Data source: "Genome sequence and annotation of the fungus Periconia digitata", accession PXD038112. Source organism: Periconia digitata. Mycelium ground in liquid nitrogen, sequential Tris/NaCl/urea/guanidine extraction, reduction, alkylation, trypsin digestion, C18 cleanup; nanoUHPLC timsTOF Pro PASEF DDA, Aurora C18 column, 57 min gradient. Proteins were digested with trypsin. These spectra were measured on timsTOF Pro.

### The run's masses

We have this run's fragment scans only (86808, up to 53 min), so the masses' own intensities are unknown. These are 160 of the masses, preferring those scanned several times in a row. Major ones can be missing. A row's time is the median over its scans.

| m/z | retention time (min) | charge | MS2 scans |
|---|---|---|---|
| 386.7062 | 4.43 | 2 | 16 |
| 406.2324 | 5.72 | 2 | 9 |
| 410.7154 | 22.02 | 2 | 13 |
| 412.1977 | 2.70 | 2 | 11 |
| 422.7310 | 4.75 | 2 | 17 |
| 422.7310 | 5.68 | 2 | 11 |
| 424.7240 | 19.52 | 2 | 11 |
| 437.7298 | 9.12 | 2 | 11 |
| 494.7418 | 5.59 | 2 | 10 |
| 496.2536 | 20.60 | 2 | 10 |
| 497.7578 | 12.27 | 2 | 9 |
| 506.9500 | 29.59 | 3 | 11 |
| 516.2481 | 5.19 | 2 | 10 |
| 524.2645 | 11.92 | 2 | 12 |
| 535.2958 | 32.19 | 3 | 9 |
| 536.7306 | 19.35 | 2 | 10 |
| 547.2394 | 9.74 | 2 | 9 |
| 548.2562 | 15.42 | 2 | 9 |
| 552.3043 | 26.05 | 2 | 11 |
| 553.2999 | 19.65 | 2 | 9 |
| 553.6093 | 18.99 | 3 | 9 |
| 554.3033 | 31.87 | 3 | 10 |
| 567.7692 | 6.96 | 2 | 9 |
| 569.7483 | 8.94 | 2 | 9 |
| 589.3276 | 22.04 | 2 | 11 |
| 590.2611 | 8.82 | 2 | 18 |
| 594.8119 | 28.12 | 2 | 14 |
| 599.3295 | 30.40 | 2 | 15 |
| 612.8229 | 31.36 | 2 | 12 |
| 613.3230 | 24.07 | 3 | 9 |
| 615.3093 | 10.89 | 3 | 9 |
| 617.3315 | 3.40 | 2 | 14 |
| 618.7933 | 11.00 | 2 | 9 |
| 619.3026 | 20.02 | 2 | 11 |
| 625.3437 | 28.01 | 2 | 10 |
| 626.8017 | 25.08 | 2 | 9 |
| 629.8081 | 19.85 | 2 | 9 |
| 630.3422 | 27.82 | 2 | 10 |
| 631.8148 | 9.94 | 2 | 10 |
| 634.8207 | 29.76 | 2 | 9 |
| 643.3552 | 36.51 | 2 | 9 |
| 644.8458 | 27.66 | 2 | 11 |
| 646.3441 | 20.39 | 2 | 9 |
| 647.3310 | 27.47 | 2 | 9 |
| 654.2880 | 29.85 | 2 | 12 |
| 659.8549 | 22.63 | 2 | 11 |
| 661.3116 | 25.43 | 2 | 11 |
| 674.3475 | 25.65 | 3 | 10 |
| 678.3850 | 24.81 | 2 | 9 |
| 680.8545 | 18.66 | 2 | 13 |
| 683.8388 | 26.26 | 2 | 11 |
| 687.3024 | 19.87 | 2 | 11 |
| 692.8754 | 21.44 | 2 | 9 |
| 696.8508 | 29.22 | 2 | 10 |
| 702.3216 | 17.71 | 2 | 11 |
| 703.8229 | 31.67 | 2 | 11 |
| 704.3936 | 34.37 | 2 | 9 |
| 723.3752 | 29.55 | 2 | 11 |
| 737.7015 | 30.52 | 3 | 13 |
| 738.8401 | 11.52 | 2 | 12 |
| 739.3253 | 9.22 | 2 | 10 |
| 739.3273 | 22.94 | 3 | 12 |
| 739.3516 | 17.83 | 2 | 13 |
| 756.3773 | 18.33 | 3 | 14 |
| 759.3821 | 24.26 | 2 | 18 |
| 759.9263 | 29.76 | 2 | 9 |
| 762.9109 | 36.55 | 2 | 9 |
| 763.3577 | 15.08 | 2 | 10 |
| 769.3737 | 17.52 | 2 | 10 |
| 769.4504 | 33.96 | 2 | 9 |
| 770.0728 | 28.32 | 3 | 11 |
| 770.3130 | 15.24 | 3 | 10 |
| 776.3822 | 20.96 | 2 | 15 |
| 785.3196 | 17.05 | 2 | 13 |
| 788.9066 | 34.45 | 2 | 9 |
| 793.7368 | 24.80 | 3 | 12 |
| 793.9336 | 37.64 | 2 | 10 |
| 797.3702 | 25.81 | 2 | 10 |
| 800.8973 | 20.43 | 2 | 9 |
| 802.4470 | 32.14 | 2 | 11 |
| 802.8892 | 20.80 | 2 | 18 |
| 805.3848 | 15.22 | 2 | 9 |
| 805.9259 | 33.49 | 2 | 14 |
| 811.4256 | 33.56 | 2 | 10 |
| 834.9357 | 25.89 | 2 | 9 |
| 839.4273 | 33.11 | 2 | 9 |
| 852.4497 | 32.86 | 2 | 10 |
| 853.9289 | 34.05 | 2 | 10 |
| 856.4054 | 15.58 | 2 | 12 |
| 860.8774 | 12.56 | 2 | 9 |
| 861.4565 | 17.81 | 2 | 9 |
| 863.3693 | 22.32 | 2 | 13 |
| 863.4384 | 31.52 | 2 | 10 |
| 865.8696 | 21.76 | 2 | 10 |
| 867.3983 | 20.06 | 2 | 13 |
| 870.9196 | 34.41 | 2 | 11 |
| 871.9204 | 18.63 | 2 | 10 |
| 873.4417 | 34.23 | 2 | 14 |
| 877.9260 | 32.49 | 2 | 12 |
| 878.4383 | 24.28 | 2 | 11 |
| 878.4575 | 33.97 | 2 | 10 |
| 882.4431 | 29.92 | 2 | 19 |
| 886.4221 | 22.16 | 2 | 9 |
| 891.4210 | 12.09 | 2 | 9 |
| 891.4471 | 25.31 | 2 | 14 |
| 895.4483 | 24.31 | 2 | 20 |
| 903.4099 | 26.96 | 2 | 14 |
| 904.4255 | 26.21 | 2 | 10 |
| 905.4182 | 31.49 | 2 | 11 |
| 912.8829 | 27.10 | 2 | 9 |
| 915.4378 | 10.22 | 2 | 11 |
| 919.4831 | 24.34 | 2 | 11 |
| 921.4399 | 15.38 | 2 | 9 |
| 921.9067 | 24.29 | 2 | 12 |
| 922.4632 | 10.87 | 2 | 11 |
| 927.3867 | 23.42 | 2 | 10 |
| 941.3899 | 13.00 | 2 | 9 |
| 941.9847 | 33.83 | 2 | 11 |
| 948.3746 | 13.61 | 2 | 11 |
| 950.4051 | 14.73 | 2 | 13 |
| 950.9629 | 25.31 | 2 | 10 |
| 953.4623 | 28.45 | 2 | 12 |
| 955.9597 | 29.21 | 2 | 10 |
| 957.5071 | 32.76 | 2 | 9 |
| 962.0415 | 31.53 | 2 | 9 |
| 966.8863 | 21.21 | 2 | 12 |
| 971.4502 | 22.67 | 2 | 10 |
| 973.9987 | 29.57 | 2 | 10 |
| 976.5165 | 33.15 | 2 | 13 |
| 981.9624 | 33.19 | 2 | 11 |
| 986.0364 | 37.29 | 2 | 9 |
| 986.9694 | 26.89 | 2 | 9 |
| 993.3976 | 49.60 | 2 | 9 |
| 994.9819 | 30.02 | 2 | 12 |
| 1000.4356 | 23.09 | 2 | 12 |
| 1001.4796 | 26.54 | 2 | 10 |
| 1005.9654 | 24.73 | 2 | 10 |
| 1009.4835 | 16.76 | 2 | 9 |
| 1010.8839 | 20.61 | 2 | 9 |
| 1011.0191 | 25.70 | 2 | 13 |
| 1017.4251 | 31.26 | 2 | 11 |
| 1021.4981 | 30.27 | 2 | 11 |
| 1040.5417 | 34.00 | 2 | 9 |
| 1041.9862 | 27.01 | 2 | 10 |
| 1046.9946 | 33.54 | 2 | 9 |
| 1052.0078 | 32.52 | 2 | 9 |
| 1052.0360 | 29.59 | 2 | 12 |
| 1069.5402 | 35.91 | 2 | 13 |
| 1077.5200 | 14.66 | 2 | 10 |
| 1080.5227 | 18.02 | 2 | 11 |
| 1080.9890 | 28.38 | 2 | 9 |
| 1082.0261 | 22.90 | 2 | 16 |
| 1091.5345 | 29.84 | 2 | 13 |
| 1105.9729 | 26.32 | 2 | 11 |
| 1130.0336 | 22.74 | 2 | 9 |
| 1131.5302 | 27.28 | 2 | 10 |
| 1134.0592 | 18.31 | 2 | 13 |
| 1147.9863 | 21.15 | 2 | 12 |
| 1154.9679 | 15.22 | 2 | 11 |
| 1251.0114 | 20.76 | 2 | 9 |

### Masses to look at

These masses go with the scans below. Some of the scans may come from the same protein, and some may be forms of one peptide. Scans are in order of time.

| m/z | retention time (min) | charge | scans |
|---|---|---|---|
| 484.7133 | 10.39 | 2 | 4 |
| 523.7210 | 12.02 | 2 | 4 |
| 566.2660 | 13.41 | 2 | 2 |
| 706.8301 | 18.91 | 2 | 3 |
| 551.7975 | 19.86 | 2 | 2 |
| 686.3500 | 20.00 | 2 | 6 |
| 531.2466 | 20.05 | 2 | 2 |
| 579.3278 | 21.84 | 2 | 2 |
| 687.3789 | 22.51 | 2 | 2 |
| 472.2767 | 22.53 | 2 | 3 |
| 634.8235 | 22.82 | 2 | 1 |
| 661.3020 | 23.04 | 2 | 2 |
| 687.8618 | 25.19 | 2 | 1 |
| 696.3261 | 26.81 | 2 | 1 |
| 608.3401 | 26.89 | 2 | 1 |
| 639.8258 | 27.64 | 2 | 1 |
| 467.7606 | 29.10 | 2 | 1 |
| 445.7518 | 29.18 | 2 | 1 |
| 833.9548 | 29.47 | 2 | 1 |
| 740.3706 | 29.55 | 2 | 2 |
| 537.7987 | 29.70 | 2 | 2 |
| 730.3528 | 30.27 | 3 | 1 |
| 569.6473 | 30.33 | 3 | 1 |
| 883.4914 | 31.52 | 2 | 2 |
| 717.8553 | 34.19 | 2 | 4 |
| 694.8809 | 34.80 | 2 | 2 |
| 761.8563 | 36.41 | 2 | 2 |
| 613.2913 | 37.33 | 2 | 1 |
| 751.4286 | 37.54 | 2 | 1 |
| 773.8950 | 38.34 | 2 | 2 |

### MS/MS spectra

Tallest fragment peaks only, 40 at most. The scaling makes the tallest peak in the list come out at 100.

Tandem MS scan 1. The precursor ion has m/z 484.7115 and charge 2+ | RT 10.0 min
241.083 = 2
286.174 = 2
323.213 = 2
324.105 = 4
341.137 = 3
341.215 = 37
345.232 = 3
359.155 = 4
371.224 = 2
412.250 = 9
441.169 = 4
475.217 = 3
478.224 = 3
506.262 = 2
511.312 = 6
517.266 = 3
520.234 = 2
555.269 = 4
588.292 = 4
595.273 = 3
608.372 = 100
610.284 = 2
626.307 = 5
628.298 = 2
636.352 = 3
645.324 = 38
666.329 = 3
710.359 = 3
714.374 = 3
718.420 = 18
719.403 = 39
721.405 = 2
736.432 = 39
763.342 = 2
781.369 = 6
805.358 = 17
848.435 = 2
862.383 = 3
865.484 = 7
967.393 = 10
Candidate: YC[+57.0215]GANLDR (90%)
Fragment assignments: y6 = 645.324, y7 = 805.358, b2 = 324.105, y4 = 517.266, y6-17 = 628.298

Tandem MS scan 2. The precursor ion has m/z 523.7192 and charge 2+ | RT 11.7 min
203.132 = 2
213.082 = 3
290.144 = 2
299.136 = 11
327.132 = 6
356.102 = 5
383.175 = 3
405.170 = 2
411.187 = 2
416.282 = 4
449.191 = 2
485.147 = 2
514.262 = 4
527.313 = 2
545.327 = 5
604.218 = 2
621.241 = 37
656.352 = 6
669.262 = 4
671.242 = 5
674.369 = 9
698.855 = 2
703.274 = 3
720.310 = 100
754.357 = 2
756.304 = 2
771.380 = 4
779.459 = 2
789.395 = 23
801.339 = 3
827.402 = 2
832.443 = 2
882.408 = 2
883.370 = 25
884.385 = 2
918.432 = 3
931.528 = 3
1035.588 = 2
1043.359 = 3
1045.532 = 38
Candidate: YYVTDDDR (99%)
Fragment assignments: y6 = 720.310, y5 = 621.241, y7 = 883.370, a2 = 299.136, b2 = 327.132, y5-17 = 604.218, y3 = 405.170, y2 = 290.144

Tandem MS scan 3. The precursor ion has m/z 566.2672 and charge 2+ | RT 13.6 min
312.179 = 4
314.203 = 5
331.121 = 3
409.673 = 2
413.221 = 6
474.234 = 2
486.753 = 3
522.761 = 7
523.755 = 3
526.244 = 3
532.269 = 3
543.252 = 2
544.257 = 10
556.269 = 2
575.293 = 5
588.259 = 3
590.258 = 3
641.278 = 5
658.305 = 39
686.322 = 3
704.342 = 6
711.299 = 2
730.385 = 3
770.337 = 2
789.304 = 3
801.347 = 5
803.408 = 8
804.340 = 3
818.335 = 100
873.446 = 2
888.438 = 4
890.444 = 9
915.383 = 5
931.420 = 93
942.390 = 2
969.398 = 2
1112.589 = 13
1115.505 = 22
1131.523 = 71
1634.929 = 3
Candidate: SLLC[+57.0215]NMTHR (99%)
Fragment assignments: y6 = 818.335, y7 = 931.420, y5 = 658.305, y4 = 544.257, y8(2+) = 522.761, y3 = 413.221, y5-17 = 641.278, b3 = 314.203, y2 = 312.179, y4-18 = 526.244, y6(2+) = 409.673, b4 = 474.234
Probable co-eluting peptide: QDSVEDIEAK, charge 2, m/z 567.27; its peaks: b3 = 331.121, y6 = 704.342, y7 = 803.408, y8 = 890.444

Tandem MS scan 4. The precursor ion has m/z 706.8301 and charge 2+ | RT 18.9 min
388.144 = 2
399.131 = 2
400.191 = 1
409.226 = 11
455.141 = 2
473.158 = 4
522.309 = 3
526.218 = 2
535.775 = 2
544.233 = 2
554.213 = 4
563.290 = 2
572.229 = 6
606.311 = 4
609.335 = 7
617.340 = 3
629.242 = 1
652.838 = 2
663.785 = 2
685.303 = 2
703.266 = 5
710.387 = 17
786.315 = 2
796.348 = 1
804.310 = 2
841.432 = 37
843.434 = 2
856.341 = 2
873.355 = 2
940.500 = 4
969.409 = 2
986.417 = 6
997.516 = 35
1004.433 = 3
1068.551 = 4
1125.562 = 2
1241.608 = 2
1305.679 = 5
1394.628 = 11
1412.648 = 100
Candidate: DGDGAGVMTSIPHR (99%)
Fragment assignments: parent = 1412.648, y7 = 841.432, y9 = 997.516, y6 = 710.387, y3 = 409.226, y5 = 609.335, b11-18 = 986.417, b7 = 572.229, b8 = 703.266, b6 = 473.158, y8 = 940.500, b7-18 = 554.213, y10 = 1068.551, b11 = 1004.433, y4 = 522.309, y11 = 1125.562, y11(2+) = 563.290, b9 = 804.310, a7 = 544.233

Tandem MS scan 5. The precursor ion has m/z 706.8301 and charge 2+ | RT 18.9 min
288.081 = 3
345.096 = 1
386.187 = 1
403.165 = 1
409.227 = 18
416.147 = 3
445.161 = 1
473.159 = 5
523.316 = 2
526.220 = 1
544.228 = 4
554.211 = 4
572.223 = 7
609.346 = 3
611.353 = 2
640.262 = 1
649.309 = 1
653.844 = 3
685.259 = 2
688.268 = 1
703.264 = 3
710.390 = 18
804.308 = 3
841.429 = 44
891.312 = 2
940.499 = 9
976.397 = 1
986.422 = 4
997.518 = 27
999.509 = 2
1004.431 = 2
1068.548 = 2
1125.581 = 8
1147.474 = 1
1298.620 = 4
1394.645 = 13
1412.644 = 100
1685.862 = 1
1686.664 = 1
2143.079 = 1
Same precursor as scan 4 and at about the same time. The peaks in common include scan 4's y3, y5, y6, y7, y8, y9, y10 and y11.
Candidate: DGDGAGVMTSIPHR (99%)
Fragment assignments: parent = 1412.644, y7 = 841.429, y9 = 997.518, y6 = 710.390, y3 = 409.227, y8 = 940.499, y11 = 1125.581, b7 = 572.223, b6 = 473.159, b7-18 = 554.211, b11-18 = 986.422, b5 = 416.147, y5 = 609.346, b8 = 703.264, b9 = 804.308, b3 = 288.081, b11 = 1004.431, y10 = 1068.548, b8-18 = 685.259, b4 = 345.096, y13(2+) = 649.309

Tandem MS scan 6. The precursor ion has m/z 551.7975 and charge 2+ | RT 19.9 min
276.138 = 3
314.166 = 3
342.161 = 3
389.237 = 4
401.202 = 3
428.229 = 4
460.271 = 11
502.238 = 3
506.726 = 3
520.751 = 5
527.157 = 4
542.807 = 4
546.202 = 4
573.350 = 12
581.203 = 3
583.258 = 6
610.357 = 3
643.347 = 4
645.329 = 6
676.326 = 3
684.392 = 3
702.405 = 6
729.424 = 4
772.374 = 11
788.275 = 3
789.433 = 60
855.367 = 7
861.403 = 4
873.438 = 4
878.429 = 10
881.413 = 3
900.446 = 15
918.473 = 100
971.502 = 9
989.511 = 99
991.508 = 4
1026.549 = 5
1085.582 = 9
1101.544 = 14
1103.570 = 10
Candidate: IAESELALEK (99%)
Fragment assignments: y8 = 918.473, y9 = 989.511, y7 = 789.433, y5 = 573.350, y4 = 460.271, y9-18 = 971.502, y6 = 702.405, y3 = 389.237, y6-18 = 684.392, b3 = 314.166, b4 = 401.202

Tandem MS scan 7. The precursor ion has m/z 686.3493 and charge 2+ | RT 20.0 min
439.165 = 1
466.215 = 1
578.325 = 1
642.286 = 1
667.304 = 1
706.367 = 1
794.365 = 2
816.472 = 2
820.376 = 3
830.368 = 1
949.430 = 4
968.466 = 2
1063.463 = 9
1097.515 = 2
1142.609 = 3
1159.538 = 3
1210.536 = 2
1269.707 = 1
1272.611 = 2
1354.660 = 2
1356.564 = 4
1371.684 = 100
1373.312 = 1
Candidate: VLDIHQDFEQK (90%)
Fragment assignments: parent = 1371.684, y9 = 1159.538, b9 = 1097.515, y10 = 1272.611, b8 = 968.466, y6 = 794.365, b5 = 578.325, y7(2+) = 466.215

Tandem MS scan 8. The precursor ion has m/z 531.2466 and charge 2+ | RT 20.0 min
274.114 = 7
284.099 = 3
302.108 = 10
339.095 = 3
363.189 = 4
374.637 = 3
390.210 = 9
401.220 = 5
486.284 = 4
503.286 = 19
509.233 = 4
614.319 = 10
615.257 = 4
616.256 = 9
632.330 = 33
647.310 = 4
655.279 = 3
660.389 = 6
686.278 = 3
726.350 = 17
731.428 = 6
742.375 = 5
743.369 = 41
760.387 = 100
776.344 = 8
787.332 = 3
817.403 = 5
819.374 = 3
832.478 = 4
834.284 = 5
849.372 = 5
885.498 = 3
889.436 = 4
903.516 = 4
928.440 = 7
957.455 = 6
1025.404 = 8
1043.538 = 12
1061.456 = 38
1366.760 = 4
Candidate: DWQELSQR (99%)
Fragment assignments: y6 = 760.387, y6-17 = 743.369, y5 = 632.330, y4 = 503.286, b2 = 302.108, y5-18 = 614.319, y3 = 390.210, a2 = 274.114, y7-18 = 928.440, y6-18 = 742.375, b5-17 = 655.279, b2-18 = 284.099

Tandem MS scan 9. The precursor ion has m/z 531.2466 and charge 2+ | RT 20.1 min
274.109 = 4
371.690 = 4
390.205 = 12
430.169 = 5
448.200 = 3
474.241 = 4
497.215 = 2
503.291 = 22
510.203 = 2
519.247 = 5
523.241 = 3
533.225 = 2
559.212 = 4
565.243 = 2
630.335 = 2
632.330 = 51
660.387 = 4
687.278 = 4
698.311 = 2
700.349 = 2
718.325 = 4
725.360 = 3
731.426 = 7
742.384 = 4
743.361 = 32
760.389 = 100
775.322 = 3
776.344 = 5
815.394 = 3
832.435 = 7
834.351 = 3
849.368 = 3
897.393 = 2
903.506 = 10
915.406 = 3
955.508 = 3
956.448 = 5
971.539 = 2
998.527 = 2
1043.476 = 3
Same precursor as scan 8 and at about the same time. The peaks in common include scan 8's y3, y4, y5 and y6.
Candidate: DWQELSQR (99%)
Fragment assignments: y6 = 760.389, y5 = 632.330, y6-17 = 743.361, y4 = 503.291, y3 = 390.205, b3 = 430.169, y6-18 = 742.384, y6-18(2+) = 371.690, b4 = 559.212

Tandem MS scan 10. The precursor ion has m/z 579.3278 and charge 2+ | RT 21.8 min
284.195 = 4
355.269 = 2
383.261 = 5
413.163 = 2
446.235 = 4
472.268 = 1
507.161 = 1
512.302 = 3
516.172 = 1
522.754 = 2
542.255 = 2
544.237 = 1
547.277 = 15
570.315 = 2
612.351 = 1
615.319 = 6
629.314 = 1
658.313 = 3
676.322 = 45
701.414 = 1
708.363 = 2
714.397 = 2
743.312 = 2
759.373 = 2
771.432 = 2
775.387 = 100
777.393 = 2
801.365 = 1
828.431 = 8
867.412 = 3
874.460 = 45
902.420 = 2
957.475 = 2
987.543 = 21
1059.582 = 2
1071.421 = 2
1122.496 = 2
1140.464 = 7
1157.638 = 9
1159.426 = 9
Candidate: VALVVETAEAR (99%)
Fragment assignments: y7 = 775.387, y8 = 874.460, y6 = 676.322, y9 = 987.543, y5 = 547.277, parent = 1157.638, b4 = 383.261, y4 = 446.235, b3 = 284.195, y6-18 = 658.313, a4 = 355.269, parent-18(2+) = 570.315

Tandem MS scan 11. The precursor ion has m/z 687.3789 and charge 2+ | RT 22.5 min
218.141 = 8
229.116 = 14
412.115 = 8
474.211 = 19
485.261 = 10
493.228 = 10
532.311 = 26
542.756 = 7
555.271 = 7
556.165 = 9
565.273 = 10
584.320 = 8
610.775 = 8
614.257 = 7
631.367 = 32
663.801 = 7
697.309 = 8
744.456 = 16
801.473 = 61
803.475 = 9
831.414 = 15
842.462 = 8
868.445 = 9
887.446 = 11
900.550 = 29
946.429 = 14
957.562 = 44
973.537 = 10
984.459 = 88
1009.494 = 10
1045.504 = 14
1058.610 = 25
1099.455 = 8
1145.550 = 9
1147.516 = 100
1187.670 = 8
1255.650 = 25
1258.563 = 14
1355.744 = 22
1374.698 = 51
Candidate: VSETGVGIVASGVAK (99%)
Fragment assignments: y9 = 801.473, y11 = 957.562, y7 = 631.367, y10 = 900.550, y6 = 532.311, y12 = 1058.610, b5 = 474.211, y8 = 744.456, y13 = 1187.670, b9 = 842.462, b6-18 = 555.271

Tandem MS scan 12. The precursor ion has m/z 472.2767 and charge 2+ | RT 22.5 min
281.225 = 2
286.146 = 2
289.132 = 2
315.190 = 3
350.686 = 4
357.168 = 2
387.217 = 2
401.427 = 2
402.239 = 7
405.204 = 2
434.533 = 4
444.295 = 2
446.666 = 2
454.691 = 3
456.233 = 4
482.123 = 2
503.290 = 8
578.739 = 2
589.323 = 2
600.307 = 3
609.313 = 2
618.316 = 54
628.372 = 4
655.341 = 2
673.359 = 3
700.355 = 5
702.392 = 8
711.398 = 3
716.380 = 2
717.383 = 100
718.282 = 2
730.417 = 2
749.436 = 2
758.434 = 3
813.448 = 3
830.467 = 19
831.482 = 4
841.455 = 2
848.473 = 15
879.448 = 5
Candidate: LLVDTVAGR (99%)
Fragment assignments: y7 = 717.383, y6 = 618.316, y8 = 830.467, y5 = 503.290, y4 = 402.239, y7-17 = 700.355, y7-17(2+) = 350.686, y6-18 = 600.307, y8-17 = 813.448, y3-17 = 286.146

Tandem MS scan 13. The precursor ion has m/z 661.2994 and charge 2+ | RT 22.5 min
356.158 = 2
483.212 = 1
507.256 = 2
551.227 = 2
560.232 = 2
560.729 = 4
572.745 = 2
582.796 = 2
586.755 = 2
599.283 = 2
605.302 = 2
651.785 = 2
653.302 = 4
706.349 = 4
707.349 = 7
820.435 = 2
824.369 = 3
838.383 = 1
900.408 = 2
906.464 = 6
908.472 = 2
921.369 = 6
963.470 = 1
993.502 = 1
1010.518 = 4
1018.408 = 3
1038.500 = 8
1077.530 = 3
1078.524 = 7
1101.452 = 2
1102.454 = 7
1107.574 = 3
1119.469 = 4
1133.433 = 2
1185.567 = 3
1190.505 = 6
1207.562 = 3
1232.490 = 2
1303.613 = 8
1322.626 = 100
Candidate: DGGEPHVNDPTAL (70%)
Fragment assignments: b9 = 921.369, b12 = 1190.505, b11 = 1119.469, b12-18(2+) = 586.755, b11-18(2+) = 551.227, b11-18 = 1101.452, b11(2+) = 560.232

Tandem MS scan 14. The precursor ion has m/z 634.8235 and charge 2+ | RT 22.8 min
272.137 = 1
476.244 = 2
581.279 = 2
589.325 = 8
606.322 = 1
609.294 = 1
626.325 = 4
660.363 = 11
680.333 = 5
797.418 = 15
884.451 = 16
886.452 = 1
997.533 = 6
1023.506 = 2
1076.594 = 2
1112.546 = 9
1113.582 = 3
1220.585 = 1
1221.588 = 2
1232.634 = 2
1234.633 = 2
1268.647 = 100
Candidate: GVDLSHALTEAR (99%)
Fragment assignments: parent = 1268.647, y8 = 884.451, y7 = 797.418, y6 = 660.363, y10 = 1112.546, y5 = 589.325, y9 = 997.533, b7 = 680.333, parent-17(2+) = 626.325, y4 = 476.244, b10 = 1023.506, b6 = 609.294, y11(2+) = 606.322

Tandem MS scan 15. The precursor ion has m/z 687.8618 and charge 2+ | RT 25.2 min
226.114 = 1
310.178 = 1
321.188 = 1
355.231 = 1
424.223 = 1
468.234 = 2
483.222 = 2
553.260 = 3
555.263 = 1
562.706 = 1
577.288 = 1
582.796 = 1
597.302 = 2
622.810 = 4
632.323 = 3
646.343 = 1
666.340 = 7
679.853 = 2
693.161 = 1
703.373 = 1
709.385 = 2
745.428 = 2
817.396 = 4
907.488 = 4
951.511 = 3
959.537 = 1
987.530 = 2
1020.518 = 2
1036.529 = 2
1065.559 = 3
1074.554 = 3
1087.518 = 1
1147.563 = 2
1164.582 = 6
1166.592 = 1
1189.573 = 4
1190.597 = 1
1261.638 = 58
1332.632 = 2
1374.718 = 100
Candidate: LPQEQLIENYK (99%)
Fragment assignments: parent = 1374.718, y10 = 1261.638, y5 = 666.340, y9 = 1164.582, y7 = 907.488, y10-17(2+) = 622.810, b9 = 1065.559, b8 = 951.511, y4 = 553.260, y8 = 1036.529, int(PQEQ) = 483.222, y9-17 = 1147.563, b6 = 709.385, int(QLI) = 355.231, b3-18 = 321.188, y2 = 310.178, y3 = 424.223, y9(2+) = 582.796

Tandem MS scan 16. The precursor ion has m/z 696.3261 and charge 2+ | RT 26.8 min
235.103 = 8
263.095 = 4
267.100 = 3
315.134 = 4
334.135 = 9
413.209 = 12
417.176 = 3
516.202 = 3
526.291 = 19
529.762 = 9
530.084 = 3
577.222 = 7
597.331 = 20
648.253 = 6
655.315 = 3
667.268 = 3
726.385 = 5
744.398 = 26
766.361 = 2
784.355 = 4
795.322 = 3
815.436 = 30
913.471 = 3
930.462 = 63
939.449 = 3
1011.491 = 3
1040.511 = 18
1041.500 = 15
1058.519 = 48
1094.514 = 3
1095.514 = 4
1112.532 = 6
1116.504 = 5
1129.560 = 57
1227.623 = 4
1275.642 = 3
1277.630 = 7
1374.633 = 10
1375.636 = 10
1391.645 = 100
Candidate: DFAQDAFALHEK (99%)
Fragment assignments: parent = 1391.645, y8 = 930.462, y10 = 1129.560, y9 = 1058.519, y7 = 815.436, y6 = 744.398, y5 = 597.331, y4 = 526.291, y9-18 = 1040.511, y9-17 = 1041.500, y3 = 413.209, y9(2+) = 529.762, b3 = 334.135, a2 = 235.103, b5 = 577.222, b6 = 648.253, y10-17 = 1112.532, y6-18 = 726.385, b10 = 1116.504, b7 = 795.322

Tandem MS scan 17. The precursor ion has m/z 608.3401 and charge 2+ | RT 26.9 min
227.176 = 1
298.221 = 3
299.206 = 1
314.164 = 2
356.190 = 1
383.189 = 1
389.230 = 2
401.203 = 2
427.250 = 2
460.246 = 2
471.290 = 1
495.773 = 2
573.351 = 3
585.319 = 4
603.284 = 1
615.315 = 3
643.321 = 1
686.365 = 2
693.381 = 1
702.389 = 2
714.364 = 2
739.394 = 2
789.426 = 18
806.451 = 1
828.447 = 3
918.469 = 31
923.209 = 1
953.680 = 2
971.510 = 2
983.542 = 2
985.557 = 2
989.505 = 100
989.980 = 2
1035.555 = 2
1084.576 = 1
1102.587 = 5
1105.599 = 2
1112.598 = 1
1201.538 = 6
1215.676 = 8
Against scan 6, this peptide measures about 113.09 Da heavier. Recurring here: scan 6's y5, y6, y7, y8 and y9. Shifted by that mass: scan 6's b3 to 427.250 (b4 here).
Candidate: LIAESELALEK (99%)
Fragment assignments: y9 = 989.505, y8 = 918.469, y7 = 789.426, parent = 1215.676, y10 = 1102.587, y5 = 573.351, y6 = 702.389, b4 = 427.250, b2 = 227.176, b6 = 643.321, y10-18 = 1084.576

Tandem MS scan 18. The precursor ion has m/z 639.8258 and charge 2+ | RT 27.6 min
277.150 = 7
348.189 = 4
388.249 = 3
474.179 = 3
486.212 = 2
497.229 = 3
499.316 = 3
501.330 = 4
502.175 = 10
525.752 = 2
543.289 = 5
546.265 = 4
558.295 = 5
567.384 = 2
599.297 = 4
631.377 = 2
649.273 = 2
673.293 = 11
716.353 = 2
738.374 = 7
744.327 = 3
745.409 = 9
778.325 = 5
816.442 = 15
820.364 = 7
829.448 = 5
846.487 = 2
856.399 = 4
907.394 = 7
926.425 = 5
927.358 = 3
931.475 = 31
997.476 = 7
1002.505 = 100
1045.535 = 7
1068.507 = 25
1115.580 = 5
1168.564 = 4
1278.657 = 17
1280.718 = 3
Candidate: YLADADELQIK (99%)
Fragment assignments: y9 = 1002.505, y8 = 931.475, y7 = 816.442, y6 = 745.409, b2 = 277.150, y10 = 1115.580, b7 = 778.325, y10(2+) = 558.295, y4 = 501.330, b3 = 348.189, y3 = 388.249, int(DELQ) = 486.212, b6 = 649.273

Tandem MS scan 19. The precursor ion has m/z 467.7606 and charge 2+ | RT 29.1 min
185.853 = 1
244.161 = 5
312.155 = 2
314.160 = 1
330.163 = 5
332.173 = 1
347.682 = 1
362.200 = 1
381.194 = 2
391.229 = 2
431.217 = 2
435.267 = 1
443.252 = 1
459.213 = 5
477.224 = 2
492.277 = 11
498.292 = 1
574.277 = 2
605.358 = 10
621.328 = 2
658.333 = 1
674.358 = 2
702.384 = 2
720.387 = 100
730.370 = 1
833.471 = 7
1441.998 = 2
Candidate: TIDITFPK (99%)
Fragment assignments: y6 = 720.387, y4 = 492.277, y5 = 605.358, y7 = 833.471, y2 = 244.161, b3 = 330.163, y3 = 391.229, y6-18 = 702.384, b3-18 = 312.155, b4 = 443.252

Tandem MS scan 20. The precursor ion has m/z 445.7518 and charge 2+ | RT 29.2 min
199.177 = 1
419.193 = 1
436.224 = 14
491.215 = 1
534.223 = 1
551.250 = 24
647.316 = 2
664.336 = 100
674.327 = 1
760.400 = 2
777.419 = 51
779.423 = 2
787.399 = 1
Candidate: ILLDFNR (95%)
Fragment assignments: y5 = 664.336, y6 = 777.419, y4 = 551.250, y3 = 436.224, y5-17 = 647.316, y6-17 = 760.400, y4-17 = 534.223, a2 = 199.177

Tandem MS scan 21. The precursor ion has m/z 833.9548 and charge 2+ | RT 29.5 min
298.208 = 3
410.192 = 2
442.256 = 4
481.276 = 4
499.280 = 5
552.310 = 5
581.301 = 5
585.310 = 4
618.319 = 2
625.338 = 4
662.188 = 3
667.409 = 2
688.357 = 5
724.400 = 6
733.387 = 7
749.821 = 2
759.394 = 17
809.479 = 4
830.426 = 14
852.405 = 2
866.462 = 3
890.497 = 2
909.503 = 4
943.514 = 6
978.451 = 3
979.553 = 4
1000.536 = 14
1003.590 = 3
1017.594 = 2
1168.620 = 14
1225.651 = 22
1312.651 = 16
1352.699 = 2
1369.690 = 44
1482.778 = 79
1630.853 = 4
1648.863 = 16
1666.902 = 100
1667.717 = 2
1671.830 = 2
Candidate: AIIGSGPAGLAAADQLNK (99%)
Fragment assignments: parent = 1666.902, y16 = 1482.778, y15 = 1369.690, y13 = 1225.651, y7 = 759.394, y14 = 1312.651, y10 = 1000.536, y8 = 830.426, y12 = 1168.620, y16-17(2+) = 733.387, b9 = 724.400, y9 = 943.514, y6 = 688.357, b6 = 499.280, b6-18 = 481.276, b5 = 442.256, b12 = 979.553, b3 = 298.208, b11-18 = 890.497, y15-17 = 1352.699

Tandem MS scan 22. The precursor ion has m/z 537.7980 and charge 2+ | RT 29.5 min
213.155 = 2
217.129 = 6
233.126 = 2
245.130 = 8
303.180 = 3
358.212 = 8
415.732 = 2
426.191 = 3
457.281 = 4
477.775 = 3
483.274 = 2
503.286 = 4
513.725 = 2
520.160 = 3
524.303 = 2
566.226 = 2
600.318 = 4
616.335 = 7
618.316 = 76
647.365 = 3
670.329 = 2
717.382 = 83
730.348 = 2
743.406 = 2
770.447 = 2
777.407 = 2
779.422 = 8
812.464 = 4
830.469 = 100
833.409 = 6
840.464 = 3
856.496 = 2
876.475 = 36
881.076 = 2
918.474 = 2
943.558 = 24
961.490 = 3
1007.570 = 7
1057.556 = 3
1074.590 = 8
Against scan 12, this peptide measures about 131.04 Da heavier. Shared peaks include scan 12's y5, y6, y7 and y8.
Candidate: MLLVDTVAGR (99%)
Fragment assignments: y8 = 830.469, y7 = 717.382, y6 = 618.316, y9 = 943.558, b2 = 245.130, parent = 1074.590, b3 = 358.212, y8-18 = 812.464, y5 = 503.286, b4 = 457.281, y3 = 303.180, y8(2+) = 415.732

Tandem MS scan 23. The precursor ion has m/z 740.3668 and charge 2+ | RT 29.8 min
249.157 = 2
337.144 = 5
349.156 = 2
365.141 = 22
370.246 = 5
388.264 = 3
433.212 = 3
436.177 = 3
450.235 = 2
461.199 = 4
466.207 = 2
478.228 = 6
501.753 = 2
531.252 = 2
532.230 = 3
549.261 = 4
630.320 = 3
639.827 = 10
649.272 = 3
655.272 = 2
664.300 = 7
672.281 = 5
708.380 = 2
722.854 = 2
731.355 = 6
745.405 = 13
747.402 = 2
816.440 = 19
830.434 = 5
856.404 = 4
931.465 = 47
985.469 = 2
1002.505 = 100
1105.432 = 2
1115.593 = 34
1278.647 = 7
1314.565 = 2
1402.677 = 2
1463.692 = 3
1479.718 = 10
Against scan 18, the neutral mass is about 201.08 Da heavier. Shared peaks include that scan's y6, y7, y8, y9 and y10. Shifted by that mass: scan 18's b2 to 478.228 (b4 here), b3 to 549.261 (b5 here).
Candidate: SNYLADADELQIK (99%)
Fragment assignments: y9 = 1002.505, y8 = 931.465, y10 = 1115.593, b3 = 365.141, y7 = 816.440, y6 = 745.405, y11(2+) = 639.827, parent = 1479.718, b6 = 664.300, y11 = 1278.647, b4 = 478.228, parent-18(2+) = 731.355, a3 = 337.144, b4-17 = 461.199, b5 = 549.261, b5-17 = 532.230, y9-17 = 985.469, y9(2+) = 501.753, b5-18 = 531.252

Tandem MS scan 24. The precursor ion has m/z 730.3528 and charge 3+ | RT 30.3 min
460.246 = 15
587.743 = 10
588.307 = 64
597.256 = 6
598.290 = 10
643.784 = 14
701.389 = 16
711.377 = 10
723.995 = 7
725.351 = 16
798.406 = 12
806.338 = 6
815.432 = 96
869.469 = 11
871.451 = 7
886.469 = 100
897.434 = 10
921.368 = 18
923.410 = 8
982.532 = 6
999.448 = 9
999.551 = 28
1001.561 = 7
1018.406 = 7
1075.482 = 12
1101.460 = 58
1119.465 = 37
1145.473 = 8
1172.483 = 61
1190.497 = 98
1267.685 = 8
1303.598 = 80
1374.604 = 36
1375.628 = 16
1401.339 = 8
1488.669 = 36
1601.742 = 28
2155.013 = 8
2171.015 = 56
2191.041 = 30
Candidate: DGGEPHVNDPTALANIQDAVR (99%)
Fragment assignments: y8 = 886.469, b12 = 1190.497, y7 = 815.432, b13 = 1303.598, y5 = 588.307, b12-18 = 1172.483, b11-18 = 1101.460, b11 = 1119.465, b15 = 1488.669, b14 = 1374.604, b16 = 1601.742, y9 = 999.551, b9 = 921.368, y6 = 701.389, y4 = 460.246, b13-17(2+) = 643.784, y7-17 = 798.406, b20-17(2+) = 999.448, b10 = 1018.406, y9-17 = 982.532, b8 = 806.338

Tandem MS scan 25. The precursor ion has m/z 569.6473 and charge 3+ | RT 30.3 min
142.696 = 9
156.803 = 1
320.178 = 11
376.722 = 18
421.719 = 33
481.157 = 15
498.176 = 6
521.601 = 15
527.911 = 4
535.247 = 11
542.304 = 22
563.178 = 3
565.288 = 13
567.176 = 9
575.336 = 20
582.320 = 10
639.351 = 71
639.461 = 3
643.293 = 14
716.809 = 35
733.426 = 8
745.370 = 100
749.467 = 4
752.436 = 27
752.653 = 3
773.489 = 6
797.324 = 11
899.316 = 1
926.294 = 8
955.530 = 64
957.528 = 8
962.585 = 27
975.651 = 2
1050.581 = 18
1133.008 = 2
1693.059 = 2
Candidate: KNEYPLPILPGNPVR (90%)
Fragment assignments: b6 = 745.370, y6 = 639.351, b8 = 955.530, b7(2+) = 421.719, y7 = 752.436, y9 = 962.585, y5 = 542.304, y7(2+) = 376.722, b9-18 = 1050.581, b4 = 535.247, y6(2+) = 320.178

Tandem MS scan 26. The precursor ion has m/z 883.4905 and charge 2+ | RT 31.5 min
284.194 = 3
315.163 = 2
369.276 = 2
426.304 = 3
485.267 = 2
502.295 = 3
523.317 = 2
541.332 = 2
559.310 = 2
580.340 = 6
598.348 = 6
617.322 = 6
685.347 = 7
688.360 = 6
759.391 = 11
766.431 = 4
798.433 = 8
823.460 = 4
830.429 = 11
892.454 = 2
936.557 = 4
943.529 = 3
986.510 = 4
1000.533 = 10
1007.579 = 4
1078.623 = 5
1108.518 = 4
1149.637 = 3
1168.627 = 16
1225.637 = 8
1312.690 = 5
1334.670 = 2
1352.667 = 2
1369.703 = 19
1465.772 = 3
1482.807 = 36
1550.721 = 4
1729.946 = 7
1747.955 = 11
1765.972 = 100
Compared with scan 21, the neutral mass is about 99.07 Da heavier. Shared peaks include that scan's y7, y8, y9, y10, y12, y13, y15 and y16. Moved by the same mass: that scan's b5 to 541.332 (b6 here), b6 to 598.348 (b7 here), b9 to 823.460 (b10 here), b12 to 1078.623 (b13 here).
Candidate: VAIIGSGPAGLAAADQLNK (99%)
Fragment assignments: parent = 1765.972, y16 = 1482.807, y15 = 1369.703, y12 = 1168.627, y8 = 830.429, y7 = 759.391, y10 = 1000.533, y17(2+) = 798.433, y13 = 1225.637, y15(2+) = 685.347, y6 = 688.360, b7 = 598.348, y5 = 617.322, b7-18 = 580.340, y14 = 1312.690, b13 = 1078.623, b10 = 823.460, b12 = 1007.579, b11 = 936.557, b9 = 766.431, y16-17 = 1465.772, b3 = 284.194, y4 = 502.295, y9 = 943.529, b14 = 1149.637, y4-17 = 485.267, b6-18 = 523.317, int(IGSG) = 315.163, b6 = 541.332, y15-17 = 1352.667

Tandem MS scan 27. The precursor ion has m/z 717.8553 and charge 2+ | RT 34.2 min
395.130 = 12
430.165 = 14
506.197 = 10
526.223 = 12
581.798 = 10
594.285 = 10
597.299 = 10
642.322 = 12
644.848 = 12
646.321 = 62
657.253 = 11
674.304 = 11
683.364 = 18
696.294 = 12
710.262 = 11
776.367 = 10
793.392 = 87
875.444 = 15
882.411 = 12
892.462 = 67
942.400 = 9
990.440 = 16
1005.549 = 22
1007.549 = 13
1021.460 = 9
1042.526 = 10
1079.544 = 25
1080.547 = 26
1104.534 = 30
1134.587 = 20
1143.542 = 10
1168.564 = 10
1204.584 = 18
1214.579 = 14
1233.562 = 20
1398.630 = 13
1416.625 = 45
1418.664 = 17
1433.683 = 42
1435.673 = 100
Candidate: WNELVFANQWK (99%)
Fragment assignments: y6 = 793.392, y7 = 892.462, y5 = 646.321, y8 = 1005.549, y9 = 1134.587, y7-17 = 875.444, b3 = 430.165, b5 = 642.322, b4-17 = 526.223, y6-17 = 776.367

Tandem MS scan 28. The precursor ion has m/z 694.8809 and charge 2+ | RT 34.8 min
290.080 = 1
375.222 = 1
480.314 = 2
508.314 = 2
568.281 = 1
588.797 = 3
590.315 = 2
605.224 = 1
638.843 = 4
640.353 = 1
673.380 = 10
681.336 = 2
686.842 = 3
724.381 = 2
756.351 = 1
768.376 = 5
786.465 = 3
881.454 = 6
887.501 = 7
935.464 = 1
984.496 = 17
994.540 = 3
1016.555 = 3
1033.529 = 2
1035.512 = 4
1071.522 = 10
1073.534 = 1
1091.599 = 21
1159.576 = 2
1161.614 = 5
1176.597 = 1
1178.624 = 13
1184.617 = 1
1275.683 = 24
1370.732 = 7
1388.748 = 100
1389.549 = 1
Candidate: LPSPILSLEEYK (99%)
Fragment assignments: y11 = 1275.683, y9 = 1091.599, y10 = 1178.624, y7 = 881.454, y10-17 = 1161.614, y6 = 768.376, y8 = 994.540, a5 = 480.314, y5 = 681.336, b5 = 508.314

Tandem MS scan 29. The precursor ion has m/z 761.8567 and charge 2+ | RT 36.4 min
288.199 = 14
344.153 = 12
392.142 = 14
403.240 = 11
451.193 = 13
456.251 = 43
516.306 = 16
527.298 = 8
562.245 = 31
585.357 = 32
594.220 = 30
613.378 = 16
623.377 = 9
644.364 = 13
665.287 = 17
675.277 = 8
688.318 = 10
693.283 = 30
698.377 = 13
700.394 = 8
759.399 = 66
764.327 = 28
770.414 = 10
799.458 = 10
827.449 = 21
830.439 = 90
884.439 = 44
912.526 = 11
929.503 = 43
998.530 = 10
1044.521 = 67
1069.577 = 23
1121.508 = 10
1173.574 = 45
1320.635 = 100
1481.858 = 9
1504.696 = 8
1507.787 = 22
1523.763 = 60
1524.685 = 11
Candidate: AMFEDVADQLDLR (99%)
Fragment assignments: y11 = 1320.635, y7 = 830.439, y9 = 1044.521, y6 = 759.399, y10 = 1173.574, y8 = 929.503, y8-18(2+) = 456.251, b5 = 594.220, b6 = 693.283, b7 = 764.327, y4 = 516.306, int(FED) = 392.142, y2 = 288.199, y5 = 644.364, b6-18 = 675.277

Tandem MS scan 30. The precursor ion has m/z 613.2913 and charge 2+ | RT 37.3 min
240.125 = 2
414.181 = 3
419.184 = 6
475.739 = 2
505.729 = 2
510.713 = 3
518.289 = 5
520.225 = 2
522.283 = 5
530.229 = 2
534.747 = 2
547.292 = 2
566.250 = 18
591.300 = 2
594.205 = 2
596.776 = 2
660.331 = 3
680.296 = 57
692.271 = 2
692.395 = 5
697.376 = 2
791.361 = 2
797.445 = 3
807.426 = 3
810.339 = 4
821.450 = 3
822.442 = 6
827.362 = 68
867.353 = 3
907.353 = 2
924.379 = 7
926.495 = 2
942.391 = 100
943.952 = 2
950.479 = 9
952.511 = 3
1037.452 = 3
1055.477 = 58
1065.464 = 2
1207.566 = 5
Candidate: GLLDFNFEDR (99%)
Fragment assignments: y7 = 942.391, y6 = 827.362, y8 = 1055.477, y5 = 680.296, y4 = 566.250, y7-18 = 924.379, y3 = 419.184, y6-17 = 810.339, y6(2+) = 414.181, y8-18 = 1037.452, b6 = 660.331

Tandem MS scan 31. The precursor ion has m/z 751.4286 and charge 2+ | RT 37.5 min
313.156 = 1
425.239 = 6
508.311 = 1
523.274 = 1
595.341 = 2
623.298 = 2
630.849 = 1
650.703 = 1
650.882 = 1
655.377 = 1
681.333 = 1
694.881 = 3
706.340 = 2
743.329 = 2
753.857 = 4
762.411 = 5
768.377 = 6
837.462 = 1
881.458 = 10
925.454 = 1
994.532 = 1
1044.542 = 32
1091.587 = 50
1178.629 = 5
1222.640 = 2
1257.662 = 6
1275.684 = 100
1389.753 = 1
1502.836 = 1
Against scan 28, this peptide measures about 113.10 Da heavier. The peaks in common include that scan's y5, y6, y7, y8, y9, y10 and y11.
Candidate: LLPSPILSLEEYK (99%)
Fragment assignments: y11 = 1275.684, y9 = 1091.587, y7 = 881.458, y6 = 768.377, y11-18 = 1257.662, y10 = 1178.629, y12(2+) = 694.881, int(PSPILS) = 595.341, y5 = 681.333, b5 = 508.311, y8 = 994.532

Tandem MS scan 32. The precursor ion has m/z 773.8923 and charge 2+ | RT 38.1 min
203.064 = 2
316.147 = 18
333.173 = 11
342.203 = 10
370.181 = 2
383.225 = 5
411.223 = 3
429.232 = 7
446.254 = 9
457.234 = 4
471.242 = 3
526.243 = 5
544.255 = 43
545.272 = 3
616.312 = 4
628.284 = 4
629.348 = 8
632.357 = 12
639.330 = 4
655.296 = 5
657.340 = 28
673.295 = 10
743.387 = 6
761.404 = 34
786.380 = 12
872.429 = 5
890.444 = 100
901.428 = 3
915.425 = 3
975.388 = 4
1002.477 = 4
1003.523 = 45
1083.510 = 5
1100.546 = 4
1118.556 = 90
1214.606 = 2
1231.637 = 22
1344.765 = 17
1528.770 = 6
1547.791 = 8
Candidate: SDLLDIEESVIDAK (99%)
Fragment assignments: y8 = 890.444, y10 = 1118.556, y9 = 1003.523, b5 = 544.255, y7 = 761.404, b6 = 657.340, y11 = 1231.637, b3 = 316.147, b7 = 786.380, y6 = 632.357, y3 = 333.173, y4 = 446.254, a6 = 629.348, b4 = 429.232, y7-18 = 743.387, b5-18 = 526.243, y8-18 = 872.429, b10-18 = 1083.510, b6-18 = 639.330, y11(2+) = 616.312, b9 = 1002.477, y10-18 = 1100.546, b8 = 915.425, b4-18 = 411.223, int(LDIE) = 471.242, b11 = 1214.606, b2 = 203.064

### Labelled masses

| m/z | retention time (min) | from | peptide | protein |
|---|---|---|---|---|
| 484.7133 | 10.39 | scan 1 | YC[+57.0215]GANLDR | Glutamate synthase [NADH] (A0A9W4UBD5) |
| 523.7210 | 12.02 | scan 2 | YYVTDDDR | Glutamate synthase [NADH] (A0A9W4UBD5) |
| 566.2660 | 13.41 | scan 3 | SLLC[+57.0215]NMTHR | Glutamate synthase [NADH] (A0A9W4UBD5) |
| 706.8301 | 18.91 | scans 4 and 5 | DGDGAGVMTSIPHR | Glutamate synthase [NADH] (A0A9W4UBD5) |
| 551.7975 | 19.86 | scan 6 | IAESELALEK | Glutamate synthase [NADH] (A0A9W4UBD5) |
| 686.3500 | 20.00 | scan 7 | VLDIHQDFEQK | Glutamate synthase [NADH] (A0A9W4UBD5) |
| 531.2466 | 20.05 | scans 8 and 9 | DWQELSQR | Glutamate synthase [NADH] (A0A9W4UBD5) |
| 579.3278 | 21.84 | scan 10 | VALVVETAEAR | Glutamate synthase [NADH] (A0A9W4UBD5) |
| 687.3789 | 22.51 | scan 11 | VSETGVGIVASGVAK | Glutamate synthase [NADH] (A0A9W4UBD5) |
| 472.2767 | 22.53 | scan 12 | LLVDTVAGR | Glutamate synthase [NADH] (A0A9W4UBD5) |
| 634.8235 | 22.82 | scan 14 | GVDLSHALTEAR | Glutamate synthase [NADH] (A0A9W4UBD5) |
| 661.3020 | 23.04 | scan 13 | DGGEPHVNDPTAL (uncertain) | Glutamate synthase [NADH] (A0A9W4UBD5), if the peptide is right |
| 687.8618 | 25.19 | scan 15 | LPQEQLIENYK | Glutamate synthase [NADH] (A0A9W4UBD5) |
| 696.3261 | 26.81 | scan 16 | DFAQDAFALHEK | Glutamate synthase [NADH] (A0A9W4UBD5) |
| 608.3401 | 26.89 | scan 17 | LIAESELALEK | Glutamate synthase [NADH] (A0A9W4UBD5) |
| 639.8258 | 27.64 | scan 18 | YLADADELQIK | Glutamate synthase [NADH] (A0A9W4UBD5) |
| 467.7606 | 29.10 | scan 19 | TIDITFPK | Glutamate synthase [NADH] (A0A9W4UBD5) |
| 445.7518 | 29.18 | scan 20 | ILLDFNR | Glutamate synthase [NADH] (A0A9W4UBD5) |
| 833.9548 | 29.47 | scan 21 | AIIGSGPAGLAAADQLNK | Glutamate synthase [NADH] (A0A9W4UBD5) |
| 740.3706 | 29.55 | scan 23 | SNYLADADELQIK | Glutamate synthase [NADH] (A0A9W4UBD5) |
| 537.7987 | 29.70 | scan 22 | MLLVDTVAGR | Glutamate synthase [NADH] (A0A9W4UBD5) |
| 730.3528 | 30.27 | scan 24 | DGGEPHVNDPTALANIQDAVR | Glutamate synthase [NADH] (A0A9W4UBD5) |
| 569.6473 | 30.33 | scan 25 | KNEYPLPILPGNPVR | Glutamate synthase [NADH] (A0A9W4UBD5) |
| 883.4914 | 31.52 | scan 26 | VAIIGSGPAGLAAADQLNK | Glutamate synthase [NADH] (A0A9W4UBD5) |
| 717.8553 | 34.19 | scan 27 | WNELVFANQWK | Glutamate synthase [NADH] (A0A9W4UBD5) |
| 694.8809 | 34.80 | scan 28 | LPSPILSLEEYK | Glutamate synthase [NADH] (A0A9W4UBD5) |
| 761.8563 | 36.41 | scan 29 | AMFEDVADQLDLR | Glutamate synthase [NADH] (A0A9W4UBD5) |
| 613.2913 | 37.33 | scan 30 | GLLDFNFEDR | Glutamate synthase [NADH] (A0A9W4UBD5) |
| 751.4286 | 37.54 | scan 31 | LLPSPILSLEEYK | Glutamate synthase [NADH] (A0A9W4UBD5) |
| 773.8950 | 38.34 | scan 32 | SDLLDIEESVIDAK | Glutamate synthase [NADH] (A0A9W4UBD5) |

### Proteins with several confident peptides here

- Scans 1, 2, 3, 4, 5, 6, 7, 8, 9, 10, 11, 12, 14, 15, 16, 17, 18, 19, 20, 21, 22, 23, 24, 25, 26, 27, 28, 29, 30, 31 and 32: 29 peptides of Glutamate synthase [NADH] (PDIGIT_LOCUS4190, A0A9W4UBD5). These scans cover residues 79-87, 96-109, 148-160, 410-417, 425-432, 460-469, 508-519, 619-631, 647-654, 719-729, 767-777, 833-844, 867-887, 912-921, 1005-1017, 1087-1101, 1304-1314, 1483-1493, 1532-1538, 1567-1581, 1602-1615, 1649-1656, 1692-1702 and 1771-1789 of its 2141 residues. Scan 13 may belong here too.